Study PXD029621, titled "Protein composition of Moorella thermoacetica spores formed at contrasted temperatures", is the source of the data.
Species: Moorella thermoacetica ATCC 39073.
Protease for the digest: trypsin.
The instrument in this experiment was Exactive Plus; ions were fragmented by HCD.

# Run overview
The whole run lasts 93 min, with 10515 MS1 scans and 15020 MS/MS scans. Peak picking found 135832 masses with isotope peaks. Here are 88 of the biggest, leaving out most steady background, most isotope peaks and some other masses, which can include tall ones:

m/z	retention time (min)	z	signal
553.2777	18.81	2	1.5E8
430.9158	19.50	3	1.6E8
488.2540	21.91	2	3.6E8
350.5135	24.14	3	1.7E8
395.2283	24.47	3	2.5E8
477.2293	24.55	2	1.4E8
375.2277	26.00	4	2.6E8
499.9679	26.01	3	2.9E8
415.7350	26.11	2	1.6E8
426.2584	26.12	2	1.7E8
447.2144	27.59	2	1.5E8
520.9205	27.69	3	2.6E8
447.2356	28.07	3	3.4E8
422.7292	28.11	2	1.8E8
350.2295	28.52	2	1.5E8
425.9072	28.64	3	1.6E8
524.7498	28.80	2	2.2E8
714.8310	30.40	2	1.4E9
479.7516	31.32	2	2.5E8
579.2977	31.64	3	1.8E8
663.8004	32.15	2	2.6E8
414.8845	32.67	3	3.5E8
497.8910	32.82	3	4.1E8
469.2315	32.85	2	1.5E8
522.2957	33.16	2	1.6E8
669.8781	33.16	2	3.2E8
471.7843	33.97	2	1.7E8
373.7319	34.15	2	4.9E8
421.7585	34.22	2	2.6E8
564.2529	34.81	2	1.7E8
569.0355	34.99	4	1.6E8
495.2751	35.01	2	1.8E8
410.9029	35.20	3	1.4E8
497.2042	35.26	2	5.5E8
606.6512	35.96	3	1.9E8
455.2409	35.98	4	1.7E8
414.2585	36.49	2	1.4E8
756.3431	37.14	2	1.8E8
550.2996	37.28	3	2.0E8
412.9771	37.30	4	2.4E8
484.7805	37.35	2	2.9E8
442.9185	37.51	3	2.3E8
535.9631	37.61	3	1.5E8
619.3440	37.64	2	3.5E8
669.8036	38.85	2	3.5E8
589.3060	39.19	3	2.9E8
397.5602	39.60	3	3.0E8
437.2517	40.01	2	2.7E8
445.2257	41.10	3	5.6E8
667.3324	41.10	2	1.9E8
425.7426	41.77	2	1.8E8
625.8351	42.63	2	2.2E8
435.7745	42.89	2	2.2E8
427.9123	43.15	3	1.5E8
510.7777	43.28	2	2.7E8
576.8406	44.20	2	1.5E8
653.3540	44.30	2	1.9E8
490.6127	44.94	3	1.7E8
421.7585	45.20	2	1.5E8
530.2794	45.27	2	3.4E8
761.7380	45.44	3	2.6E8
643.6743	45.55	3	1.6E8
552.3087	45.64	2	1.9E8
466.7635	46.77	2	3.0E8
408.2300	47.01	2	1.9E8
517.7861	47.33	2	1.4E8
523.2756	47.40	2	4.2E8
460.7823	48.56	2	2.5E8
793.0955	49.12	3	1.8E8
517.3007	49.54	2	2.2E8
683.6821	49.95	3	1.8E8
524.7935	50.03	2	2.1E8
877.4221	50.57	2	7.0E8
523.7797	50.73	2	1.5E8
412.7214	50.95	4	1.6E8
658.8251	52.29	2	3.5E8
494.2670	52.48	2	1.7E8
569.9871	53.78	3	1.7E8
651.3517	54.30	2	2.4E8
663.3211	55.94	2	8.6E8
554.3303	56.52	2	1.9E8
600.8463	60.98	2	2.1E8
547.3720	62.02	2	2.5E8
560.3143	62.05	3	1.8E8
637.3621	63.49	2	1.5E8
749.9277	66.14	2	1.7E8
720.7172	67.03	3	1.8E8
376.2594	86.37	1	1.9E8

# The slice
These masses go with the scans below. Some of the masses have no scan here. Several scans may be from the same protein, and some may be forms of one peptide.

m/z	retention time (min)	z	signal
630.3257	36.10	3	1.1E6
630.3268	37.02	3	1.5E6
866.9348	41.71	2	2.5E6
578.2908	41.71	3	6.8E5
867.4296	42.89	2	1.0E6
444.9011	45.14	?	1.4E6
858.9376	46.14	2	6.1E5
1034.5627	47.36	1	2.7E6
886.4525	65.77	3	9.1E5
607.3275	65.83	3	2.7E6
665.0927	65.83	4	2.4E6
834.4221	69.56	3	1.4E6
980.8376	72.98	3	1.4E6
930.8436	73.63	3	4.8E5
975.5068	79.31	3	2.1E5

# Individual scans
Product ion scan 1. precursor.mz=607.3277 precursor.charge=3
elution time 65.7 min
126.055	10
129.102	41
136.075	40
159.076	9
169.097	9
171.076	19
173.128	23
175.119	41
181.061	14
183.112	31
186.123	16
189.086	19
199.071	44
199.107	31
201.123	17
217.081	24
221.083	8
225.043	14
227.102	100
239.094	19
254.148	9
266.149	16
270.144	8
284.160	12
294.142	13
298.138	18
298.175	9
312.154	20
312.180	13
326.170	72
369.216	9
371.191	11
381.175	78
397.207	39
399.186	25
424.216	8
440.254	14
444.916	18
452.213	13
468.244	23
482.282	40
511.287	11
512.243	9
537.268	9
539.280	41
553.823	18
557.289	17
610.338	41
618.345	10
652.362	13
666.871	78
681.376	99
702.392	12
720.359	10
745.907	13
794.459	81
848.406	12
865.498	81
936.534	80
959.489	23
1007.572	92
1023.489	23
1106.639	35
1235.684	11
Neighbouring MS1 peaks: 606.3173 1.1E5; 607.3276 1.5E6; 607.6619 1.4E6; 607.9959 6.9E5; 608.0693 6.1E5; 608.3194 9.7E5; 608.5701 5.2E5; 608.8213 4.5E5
Peak labels: 175.119 y1, 312.180 y2, 482.282 y4, 610.338 y5, 681.376 y6, 794.459 y7, 865.498 y8, 936.534 y9, 1007.572 y10, 1106.639 y11, 553.823 y11^2+, 1235.684 y12, 618.345 y12^2+, 666.871 y13^2+, 702.392 y14^2+, 745.907 y15^2+, 217.081 b2, 199.071 b2-H2O, 312.154 b3-H2O, 399.186 b4-H2O, 189.086 a2, 159.076 int SA, 169.097 int AP, 173.128 int SL-CO, 183.112 int SL-H2O, 199.107 int PE-CO, 201.123 int SL, 227.102 int PE, 298.138 int APE, 326.170 int PEV, 371.191 int EVAA, 397.207 int APEV, 468.244 int PEVAA, 539.280 int PEVAAA
Hits:
1) ESLSAPEVAAAIAQGIHR - 0.99

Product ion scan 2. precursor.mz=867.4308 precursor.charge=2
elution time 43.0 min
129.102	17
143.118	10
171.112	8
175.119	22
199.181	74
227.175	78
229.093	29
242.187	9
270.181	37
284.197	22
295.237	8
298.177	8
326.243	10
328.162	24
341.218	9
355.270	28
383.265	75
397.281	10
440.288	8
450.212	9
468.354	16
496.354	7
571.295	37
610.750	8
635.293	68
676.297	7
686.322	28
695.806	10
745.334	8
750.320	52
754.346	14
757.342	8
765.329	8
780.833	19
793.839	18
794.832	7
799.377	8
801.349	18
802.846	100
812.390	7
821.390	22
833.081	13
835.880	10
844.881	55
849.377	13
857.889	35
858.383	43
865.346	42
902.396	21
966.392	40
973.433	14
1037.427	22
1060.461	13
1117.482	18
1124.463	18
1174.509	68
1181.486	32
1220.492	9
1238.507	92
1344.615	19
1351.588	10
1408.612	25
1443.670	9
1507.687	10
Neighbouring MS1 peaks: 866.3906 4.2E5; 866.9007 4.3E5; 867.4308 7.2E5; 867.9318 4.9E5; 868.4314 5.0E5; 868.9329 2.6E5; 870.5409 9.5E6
Peak labels: 175.119 y1, 450.212 y4, 635.293 y7, 750.320 y8, 865.346 y9, 966.392 y10, 1037.427 y11, 1124.463 y12, 1181.486 y13, 1238.507 y14, 1351.588 y15, 676.297 y15^2+, 1408.612 y16, 1507.687 y17, 754.346 y17^2+, 227.175 b2, 326.243 b3, 383.265 b4, 496.354 b5, 571.295 y7-CH4SO, 686.322 y8-CH4SO, 801.349 y9-CH4SO, 902.396 y10-CH4SO, 973.433 y11-CH4SO, 1060.461 y12-CH4SO, 1117.482 y13-CH4SO, 1174.509 y14-CH4SO, 1220.492 y14-H2O, 610.750 y14-H2O^2+, 1344.615 y16-CH4SO, 695.806 y16-H2O^2+, 745.334 y17-H2O^2+, 199.181 a2, 355.270 a4, 468.354 a5, 143.118 int GI-CO, 171.112 int GI, 270.181 int IVG
Hits:
1) LIVGIGGSATN[Deamidated]DGGAGM[Oxidation]AR - 0.99

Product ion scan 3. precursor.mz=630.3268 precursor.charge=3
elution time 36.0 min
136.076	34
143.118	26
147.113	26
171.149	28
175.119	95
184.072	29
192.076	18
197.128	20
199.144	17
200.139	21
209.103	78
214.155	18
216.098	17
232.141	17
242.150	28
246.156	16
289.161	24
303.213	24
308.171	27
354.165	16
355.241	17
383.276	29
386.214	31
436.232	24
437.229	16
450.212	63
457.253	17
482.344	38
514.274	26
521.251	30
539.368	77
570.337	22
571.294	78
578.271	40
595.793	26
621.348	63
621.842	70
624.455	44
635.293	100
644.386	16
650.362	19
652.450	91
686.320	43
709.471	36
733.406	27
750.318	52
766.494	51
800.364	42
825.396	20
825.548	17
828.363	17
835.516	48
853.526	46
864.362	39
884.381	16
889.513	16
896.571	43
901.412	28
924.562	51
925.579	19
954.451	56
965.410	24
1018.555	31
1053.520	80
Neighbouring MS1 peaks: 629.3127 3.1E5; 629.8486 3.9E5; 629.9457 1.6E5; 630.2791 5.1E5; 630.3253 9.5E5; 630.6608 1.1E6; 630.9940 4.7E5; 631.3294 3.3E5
Relative to scan 2, this peptide measures about 155.11 Da heavier. The peaks in common include that scan's y1, y4, y7 and y8.
Peak labels: 175.119 y1, 246.156 y2, 450.212 y4, 521.251 y5, 578.271 y6, 635.293 y7, 750.318 y8, 864.362 y9, 965.410 y10, 383.276 b3, 482.344 b4, 539.368 b5, 652.450 b6, 709.471 b7, 355.241 b7^2+, 766.494 b8, 853.526 b9, 924.562 b10, 386.214 y4-CH4SO, 457.253 y5-CH4SO, 514.274 y6-CH4SO, 571.294 y7-CH4SO, 686.320 y8-CH4SO, 800.364 y9-CH4SO, 901.412 y10-CH4SO, 835.516 b9-H2O, 624.455 a6, 896.571 a10, 216.098 int TN
Hits:
1) RLIVGIGGSATNDGGAGM[Oxidation]AR - 0.99

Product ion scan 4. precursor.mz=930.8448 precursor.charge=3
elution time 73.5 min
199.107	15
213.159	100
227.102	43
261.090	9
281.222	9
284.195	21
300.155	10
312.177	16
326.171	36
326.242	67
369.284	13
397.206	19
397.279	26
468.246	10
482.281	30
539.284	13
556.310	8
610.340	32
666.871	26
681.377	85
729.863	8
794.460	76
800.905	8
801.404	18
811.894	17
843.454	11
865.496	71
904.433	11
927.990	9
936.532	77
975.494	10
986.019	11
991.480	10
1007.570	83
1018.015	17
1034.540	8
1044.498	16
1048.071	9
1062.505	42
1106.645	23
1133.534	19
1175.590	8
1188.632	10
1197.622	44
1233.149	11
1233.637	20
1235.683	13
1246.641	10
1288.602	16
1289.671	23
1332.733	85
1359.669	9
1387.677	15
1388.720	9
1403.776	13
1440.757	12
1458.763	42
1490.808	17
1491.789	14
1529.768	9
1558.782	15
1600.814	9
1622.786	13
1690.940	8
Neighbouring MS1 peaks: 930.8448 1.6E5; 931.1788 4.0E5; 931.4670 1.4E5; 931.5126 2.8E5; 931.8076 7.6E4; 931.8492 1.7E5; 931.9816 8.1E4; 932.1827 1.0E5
Compared with scan 1, this peptide measures about 970.55 Da heavier. The peaks in common include that scan's y6, y7, y8, y9, y10, y11, y12 and y13^2+.
Peak labels: 312.177 y2, 482.281 y4, 610.340 y5, 681.377 y6, 794.460 y7, 865.496 y8, 936.532 y9, 1007.570 y10, 1106.645 y11, 1235.683 y12, 1332.733 y13, 666.871 y13^2+, 1403.776 y14, 1490.808 y15, 1048.071 y20^2+, 1197.622 y23^2+, 1233.149 y24^2+, 1289.671 y25^2+, 213.159 b2, 326.242 b3, 397.279 b4, 843.454 b8, 1458.763 b14, 927.990 b18^2+, 1440.757 b14-H2O, 369.284 a4, 199.107 int PE-CO, 227.102 int PE, 284.195 int VIA, 300.155 int EVA, 326.171 int PEV, 397.206 int IAPD, 468.246 int PEVAA, 539.284 int PEVAAA
Hits:
1) IVIAPDSFKESLSAPEVAAAIAQGIHR - 0.99

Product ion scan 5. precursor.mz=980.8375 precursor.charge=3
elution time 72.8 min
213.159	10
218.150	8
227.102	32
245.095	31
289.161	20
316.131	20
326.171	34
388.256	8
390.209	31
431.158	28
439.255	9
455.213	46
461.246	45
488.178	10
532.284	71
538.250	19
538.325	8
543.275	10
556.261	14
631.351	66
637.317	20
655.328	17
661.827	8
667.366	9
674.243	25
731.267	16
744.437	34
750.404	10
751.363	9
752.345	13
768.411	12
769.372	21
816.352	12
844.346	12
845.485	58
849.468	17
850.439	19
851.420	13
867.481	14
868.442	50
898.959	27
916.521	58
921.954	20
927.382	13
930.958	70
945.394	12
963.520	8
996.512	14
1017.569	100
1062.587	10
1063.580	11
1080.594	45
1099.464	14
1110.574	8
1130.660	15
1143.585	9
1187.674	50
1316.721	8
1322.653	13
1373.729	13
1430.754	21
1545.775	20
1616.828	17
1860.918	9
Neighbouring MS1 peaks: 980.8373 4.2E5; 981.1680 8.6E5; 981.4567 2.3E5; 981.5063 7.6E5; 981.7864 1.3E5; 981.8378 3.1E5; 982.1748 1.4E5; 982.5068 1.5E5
Peak labels: 289.161 y3, 390.209 y4, 461.246 y5, 532.284 y6, 631.351 y7, 744.437 y8, 845.485 y9, 916.521 y10, 1017.569 y11, 1130.660 y12, 1187.674 y13, 1316.721 y14, 1373.729 y15, 1430.754 y16, 1545.775 y17, 1616.828 y18, 1860.918 y20, 930.958 y20^2+, 213.159 b2, 439.255 b4, 538.325 b5, 667.366 b6, 768.411 b7, 867.481 b8, 1080.594 b10, 898.959 y20-CH4SO^2+, 921.954 y20-H2O^2+, 750.404 b7-H2O, 849.468 b8-H2O, 963.520 b9-H2O, 1062.587 b10-H2O, 227.102 int PE, 245.095 int PM[Oxidation], 316.131 int PM[Oxidation]A, 326.171 int PEV, 431.158 int PM[Oxidation]AD, 455.213 int PEVE, 488.178 int PM[Oxidation]ADG, 556.261 int PEVET, 655.328 int PEVETV
Hits:
1) VLPEVETVNVPM[Oxidation]ADGGEGLTATLVAATGGR - 0.99

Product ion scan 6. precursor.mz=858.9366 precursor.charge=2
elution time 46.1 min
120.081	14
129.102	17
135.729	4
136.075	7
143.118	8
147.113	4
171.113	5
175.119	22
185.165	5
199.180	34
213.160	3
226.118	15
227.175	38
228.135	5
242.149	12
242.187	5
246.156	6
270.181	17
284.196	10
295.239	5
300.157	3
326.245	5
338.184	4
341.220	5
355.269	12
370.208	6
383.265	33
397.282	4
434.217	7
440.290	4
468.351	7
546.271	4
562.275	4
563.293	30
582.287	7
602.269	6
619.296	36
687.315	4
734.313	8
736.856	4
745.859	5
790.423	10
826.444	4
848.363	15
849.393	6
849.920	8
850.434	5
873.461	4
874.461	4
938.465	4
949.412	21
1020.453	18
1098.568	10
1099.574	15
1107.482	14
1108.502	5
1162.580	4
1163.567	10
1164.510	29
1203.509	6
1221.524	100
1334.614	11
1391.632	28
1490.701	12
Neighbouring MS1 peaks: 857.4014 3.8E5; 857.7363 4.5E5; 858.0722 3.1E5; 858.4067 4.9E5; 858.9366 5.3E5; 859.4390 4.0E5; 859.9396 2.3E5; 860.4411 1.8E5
Against scan 2, this peptide measures about 16.99 Da lighter. Shared peaks include scan 2's b2, b3, b4 and y1. Shifted by that mass: scan 2's y9 to 848.363, y10 to 949.412, y11 to 1020.453, y12 to 1107.482, y13 to 1164.510.
Peak labels: 175.119 y1, 246.156 y2, 434.217 y4, 562.275 y6, 619.296 y7, 848.363 y9, 949.412 y10, 1020.453 y11, 1107.482 y12, 1164.510 y13, 1221.524 y14, 1334.614 y15, 1391.632 y16, 1490.701 y17, 745.859 y17^2+, 227.175 b2, 326.245 b3, 383.265 b4, 1098.568 b12, 602.269 y7-NH3, 1203.509 y14-H2O, 687.315 y16-H2O^2+, 736.856 y17-H2O^2+, 199.180 a2, 355.269 a4, 143.118 int GI-CO, 171.113 int GI, 185.165 int IV-CO, 213.160 int IV, 228.135 int GIG, 270.181 int IVG
Hits:
1) LIVGIGGSATNDGGAGMAR - 0.99

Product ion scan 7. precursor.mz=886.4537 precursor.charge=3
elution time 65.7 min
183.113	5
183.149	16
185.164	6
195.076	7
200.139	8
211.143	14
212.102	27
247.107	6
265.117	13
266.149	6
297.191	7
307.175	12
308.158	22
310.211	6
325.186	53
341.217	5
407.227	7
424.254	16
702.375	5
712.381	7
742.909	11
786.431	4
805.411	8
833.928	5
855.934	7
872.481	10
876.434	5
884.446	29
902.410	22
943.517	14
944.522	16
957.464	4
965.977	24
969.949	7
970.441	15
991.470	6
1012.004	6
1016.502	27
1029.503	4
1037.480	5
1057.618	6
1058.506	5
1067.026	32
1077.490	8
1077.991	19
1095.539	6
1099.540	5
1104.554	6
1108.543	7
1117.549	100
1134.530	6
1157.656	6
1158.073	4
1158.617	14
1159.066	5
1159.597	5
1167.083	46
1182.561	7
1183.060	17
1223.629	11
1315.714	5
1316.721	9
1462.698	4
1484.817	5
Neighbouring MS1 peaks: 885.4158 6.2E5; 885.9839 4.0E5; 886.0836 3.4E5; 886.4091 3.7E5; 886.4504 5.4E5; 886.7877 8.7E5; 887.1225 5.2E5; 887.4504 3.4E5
Peak labels: 712.381 y12^2+, 805.411 y14^2+, 855.934 y15^2+, 884.446 y16^2+, 965.977 y17^2+, 1016.502 y18^2+, 1067.026 y19^2+, 1117.549 y20^2+, 1167.083 y21^2+, 1223.629 y22^2+, 212.102 b2, 325.186 b3, 424.254 b4, 957.464 y17-NH3^2+, 1058.506 y19-NH3^2+, 1108.543 y20-H2O^2+, 1158.073 y21-H2O^2+, 195.076 b2-NH3, 307.175 b3-H2O, 308.158 b3-NH3, 407.227 b4-NH3, 297.191 a3, 183.149 int PL-CO, 211.143 int PL, 247.107 int TY-H2O, 265.117 int TY, 310.211 int PLV
Hits:
1) NPLVTTTYGTGELIHQALEAGC[Carbamidomethyl]RR - 0.90

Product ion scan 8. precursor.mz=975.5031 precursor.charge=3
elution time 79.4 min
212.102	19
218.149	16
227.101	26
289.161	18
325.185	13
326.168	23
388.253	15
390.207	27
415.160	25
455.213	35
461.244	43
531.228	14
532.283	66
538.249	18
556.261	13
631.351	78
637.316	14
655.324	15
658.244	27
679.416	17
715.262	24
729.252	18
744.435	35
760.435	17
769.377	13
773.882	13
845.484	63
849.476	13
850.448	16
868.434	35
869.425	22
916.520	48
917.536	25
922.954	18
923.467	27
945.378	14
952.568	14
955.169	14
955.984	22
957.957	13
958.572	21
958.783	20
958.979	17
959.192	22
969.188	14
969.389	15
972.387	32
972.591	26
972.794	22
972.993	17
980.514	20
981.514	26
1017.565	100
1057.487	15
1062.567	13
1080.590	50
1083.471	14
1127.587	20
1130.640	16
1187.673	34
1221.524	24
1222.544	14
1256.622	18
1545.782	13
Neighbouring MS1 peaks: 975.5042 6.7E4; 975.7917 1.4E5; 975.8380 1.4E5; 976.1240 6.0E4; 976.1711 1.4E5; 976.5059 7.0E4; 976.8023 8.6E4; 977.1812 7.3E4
Compared with scan 5, the neutral mass is about 16.00 Da lighter. Recurring here: scan 5's y7, y8, y9, y10, y11, y12, y13 and y17. Shifted by that mass, divided by the ion's charge: that scan's y20^2+ to 922.954.
Peak labels: 289.161 y3, 390.207 y4, 461.244 y5, 532.283 y6, 631.351 y7, 744.435 y8, 845.484 y9, 916.520 y10, 1017.565 y11, 1130.640 y12, 1187.673 y13, 1545.782 y17, 922.954 y20^2+, 981.514 b9, 1080.590 b10, 849.476 b8-H2O, 227.101 int PE, 326.168 int PEV, 415.160 int PMAD, 455.213 int PEVE, 556.261 int PEVET, 655.324 int PEVETV
Hits:
1) VLPEVETVNVPMADGGEGLTATLVAATGGR - 0.90
Probable second peptide in the scan: QGHGPAWASSLFEDNAEFGYGMALAVAK (3+), giving 218.149 y2, 388.253 y4, 760.435 y8, 980.514 y10, 1127.587 y11

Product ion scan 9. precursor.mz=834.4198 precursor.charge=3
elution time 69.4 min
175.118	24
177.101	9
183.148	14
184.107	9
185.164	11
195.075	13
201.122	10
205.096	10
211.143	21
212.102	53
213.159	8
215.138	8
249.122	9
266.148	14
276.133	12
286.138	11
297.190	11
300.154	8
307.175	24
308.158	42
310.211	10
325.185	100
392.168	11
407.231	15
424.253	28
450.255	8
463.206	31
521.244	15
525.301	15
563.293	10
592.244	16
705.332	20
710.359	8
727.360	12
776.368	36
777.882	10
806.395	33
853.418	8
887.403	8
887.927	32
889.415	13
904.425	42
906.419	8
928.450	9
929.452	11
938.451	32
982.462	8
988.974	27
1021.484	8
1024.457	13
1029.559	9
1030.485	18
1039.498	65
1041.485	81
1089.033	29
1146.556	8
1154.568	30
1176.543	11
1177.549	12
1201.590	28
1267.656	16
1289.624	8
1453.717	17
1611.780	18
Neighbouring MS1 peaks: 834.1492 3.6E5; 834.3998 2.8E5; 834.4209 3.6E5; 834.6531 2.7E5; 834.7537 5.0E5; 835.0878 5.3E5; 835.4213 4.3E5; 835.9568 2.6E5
Against scan 7, this peptide measures about 156.10 Da lighter. Recurring here: that scan's b2, b3 and b4. Moved by the same mass, divided by the ion's charge: scan 7's y14^2+ to 727.360 (y13^2+ here), y15^2+ to 777.882 (y14^2+ here), y16^2+ to 806.395 (y15^2+ here), y17^2+ to 887.927 (y16^2+ here), y18^2+ to 938.451 (y17^2+ here).
Peak labels: 175.118 y1, 392.168 y3, 463.206 y4, 592.244 y5, 705.332 y6, 776.368 y7, 904.425 y8, 1041.485 y9, 521.244 y9^2+, 1154.568 y10, 1267.656 y11, 1453.717 y13, 727.360 y13^2+, 777.882 y14^2+, 1611.780 y15, 806.395 y15^2+, 887.927 y16^2+, 938.451 y17^2+, 988.974 y18^2+, 1039.498 y19^2+, 1089.033 y20^2+, 212.102 b2, 325.185 b3, 424.253 b4, 525.301 b5, 887.403 y8-NH3, 1024.457 y9-NH3, 929.452 y17-H2O^2+, 1030.485 y19-H2O^2+, 195.075 b2-NH3, 307.175 b3-H2O, 308.158 b3-NH3, 407.231 b4-NH3, 184.107 a2, 297.190 a3, 183.148 int PL-CO, 185.164 int LV-CO, 201.122 int VT, 211.143 int PL, 213.159 int LV, 300.154 int GEL, 310.211 int PLV
Hits:
1) NPLVTTTYGTGELIHQALEAGC[Carbamidomethyl]R - 0.99

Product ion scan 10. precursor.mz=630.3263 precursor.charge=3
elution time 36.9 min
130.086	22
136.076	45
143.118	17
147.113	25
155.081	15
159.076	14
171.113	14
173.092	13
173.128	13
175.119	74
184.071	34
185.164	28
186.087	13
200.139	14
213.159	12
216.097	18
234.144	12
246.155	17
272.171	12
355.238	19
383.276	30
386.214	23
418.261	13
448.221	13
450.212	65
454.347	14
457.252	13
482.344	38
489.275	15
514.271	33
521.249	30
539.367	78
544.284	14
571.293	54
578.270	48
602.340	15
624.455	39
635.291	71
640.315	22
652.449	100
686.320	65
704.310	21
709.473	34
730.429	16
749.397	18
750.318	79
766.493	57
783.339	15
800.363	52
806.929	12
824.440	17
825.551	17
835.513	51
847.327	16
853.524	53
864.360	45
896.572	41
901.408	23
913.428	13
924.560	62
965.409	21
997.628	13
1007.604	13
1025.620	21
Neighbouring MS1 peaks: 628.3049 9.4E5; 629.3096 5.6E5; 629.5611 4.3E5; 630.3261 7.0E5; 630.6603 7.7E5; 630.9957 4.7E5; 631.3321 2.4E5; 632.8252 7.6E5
Same precursor as scan 3. Shared peaks include scan 3's y2, y4, y5, y6, y7, y8, y9 and y10.
Peak labels: 175.119 y1, 246.155 y2, 450.212 y4, 521.249 y5, 578.270 y6, 635.291 y7, 750.318 y8, 864.360 y9, 965.409 y10, 704.310 y16^2+, 383.276 b3, 482.344 b4, 539.367 b5, 652.449 b6, 709.473 b7, 355.238 b7^2+, 766.493 b8, 853.524 b9, 924.560 b10, 386.214 y4-CH4SO, 457.252 y5-CH4SO, 514.271 y6-CH4SO, 571.293 y7-CH4SO, 686.320 y8-CH4SO, 800.363 y9-CH4SO, 847.327 y9-NH3, 901.408 y10-CH4SO, 835.513 b9-H2O, 418.261 b9-H2O^2+, 1007.604 b11-H2O, 454.347 a4, 624.455 a6, 896.572 a10, 143.118 int GI-CO, 155.081 int AT-H2O, 159.076 int SA, 171.113 int GI, 173.092 int AT, 185.164 int IV-CO, 186.087 int GGA, 213.159 int IV, 216.097 int TN
Hits:
1) RLIVGIGGSATNDGGAGM[Oxidation]AR - 0.99

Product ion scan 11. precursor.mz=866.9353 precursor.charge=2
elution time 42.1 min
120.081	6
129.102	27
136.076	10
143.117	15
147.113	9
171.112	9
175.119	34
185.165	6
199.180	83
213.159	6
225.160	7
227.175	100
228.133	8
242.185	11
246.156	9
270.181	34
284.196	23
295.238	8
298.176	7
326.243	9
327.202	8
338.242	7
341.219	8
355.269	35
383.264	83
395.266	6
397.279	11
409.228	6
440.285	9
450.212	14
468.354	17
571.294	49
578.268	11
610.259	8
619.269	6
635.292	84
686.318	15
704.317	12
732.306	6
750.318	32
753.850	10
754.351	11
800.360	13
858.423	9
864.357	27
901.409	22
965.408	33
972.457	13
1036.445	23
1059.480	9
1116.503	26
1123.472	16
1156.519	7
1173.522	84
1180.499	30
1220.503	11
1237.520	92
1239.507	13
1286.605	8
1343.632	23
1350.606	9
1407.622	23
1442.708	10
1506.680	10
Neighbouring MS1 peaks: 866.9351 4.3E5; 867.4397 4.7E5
Against scan 2, the neutral mass is about 0.99 Da lighter. Shared peaks include scan 2's b2, b3, b4, y1, y4, y7 and y8. Moved by the same mass: scan 2's y9 to 864.357, y10 to 965.408, y11 to 1036.445, y12 to 1123.472, y13 to 1180.499.
Peak labels: 175.119 y1, 246.156 y2, 450.212 y4, 578.268 y6, 635.292 y7, 750.318 y8, 864.357 y9, 965.408 y10, 1036.445 y11, 1123.472 y12, 1180.499 y13, 1237.520 y14, 619.269 y14^2+, 1350.606 y15, 1407.622 y16, 704.317 y16^2+, 1506.680 y17, 753.850 y17^2+, 227.175 b2, 326.243 b3, 383.264 b4, 571.294 y7-CH4SO, 686.318 y8-CH4SO, 732.306 y8-H2O, 800.360 y9-CH4SO, 901.409 y10-CH4SO, 1059.480 y12-CH4SO, 1116.503 y13-CH4SO, 1173.522 y14-CH4SO, 1220.503 y14-NH3, 610.259 y14-H2O^2+, 1286.605 y15-CH4SO, 1343.632 y16-CH4SO, 199.180 a2, 355.269 a4, 858.423 prec-NH3^2+, 143.117 int GI-CO, 171.112 int GI, 185.165 int IV-CO, 213.159 int IV, 228.133 int GIG, 270.181 int IVG, 327.202 int VGIG, 754.351 y17^2+ 13C
Hits:
1) LIVGIGGSATNDGGAGM[Oxidation]AR - 0.99

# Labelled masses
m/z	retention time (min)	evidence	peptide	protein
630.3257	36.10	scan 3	RLIVGIGGSATNDGGAGM[Oxidation]AR	Glycerate kinase (Q2RLF1)
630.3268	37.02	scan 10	RLIVGIGGSATNDGGAGM[Oxidation]AR	Glycerate kinase (Q2RLF1)
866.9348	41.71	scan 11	LIVGIGGSATNDGGAGM[Oxidation]AR	Glycerate kinase (Q2RLF1)
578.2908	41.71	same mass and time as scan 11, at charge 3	LIVGIGGSATNDGGAGM[Oxidation]AR	Glycerate kinase (Q2RLF1)
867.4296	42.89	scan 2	LIVGIGGSATN[Deamidated]DGGAGM[Oxidation]AR	Glycerate kinase (Q2RLF1)
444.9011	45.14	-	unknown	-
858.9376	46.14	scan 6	LIVGIGGSATNDGGAGMAR	Glycerate kinase (Q2RLF1)
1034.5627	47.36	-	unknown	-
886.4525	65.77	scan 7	NPLVTTTYGTGELIHQALEAGC[Carbamidomethyl]RR	Glycerate kinase (Q2RLF1)
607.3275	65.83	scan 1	ESLSAPEVAAAIAQGIHR	Glycerate kinase (Q2RLF1)
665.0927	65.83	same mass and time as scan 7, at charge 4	NPLVTTTYGTGELIHQALEAGC[Carbamidomethyl]RR	Glycerate kinase (Q2RLF1)
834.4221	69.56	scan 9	NPLVTTTYGTGELIHQALEAGC[Carbamidomethyl]R	Glycerate kinase (Q2RLF1)
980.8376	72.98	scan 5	VLPEVETVNVPM[Oxidation]ADGGEGLTATLVAATGGR	Glycerate kinase (Q2RLF1)
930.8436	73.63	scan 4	IVIAPDSFKESLSAPEVAAAIAQGIHR	Glycerate kinase (Q2RLF1)
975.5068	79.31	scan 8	VLPEVETVNVPMADGGEGLTATLVAATGGR	Glycerate kinase (Q2RLF1)

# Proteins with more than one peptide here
- Scans 1, 2, 3, 4, 5, 6, 7, 8, 9, 10 and 11: 7 peptides of Glycerate kinase (Moth_0404, Q2RLF1). These scans cover residues 4-60 and 106-148 of its 381 residues.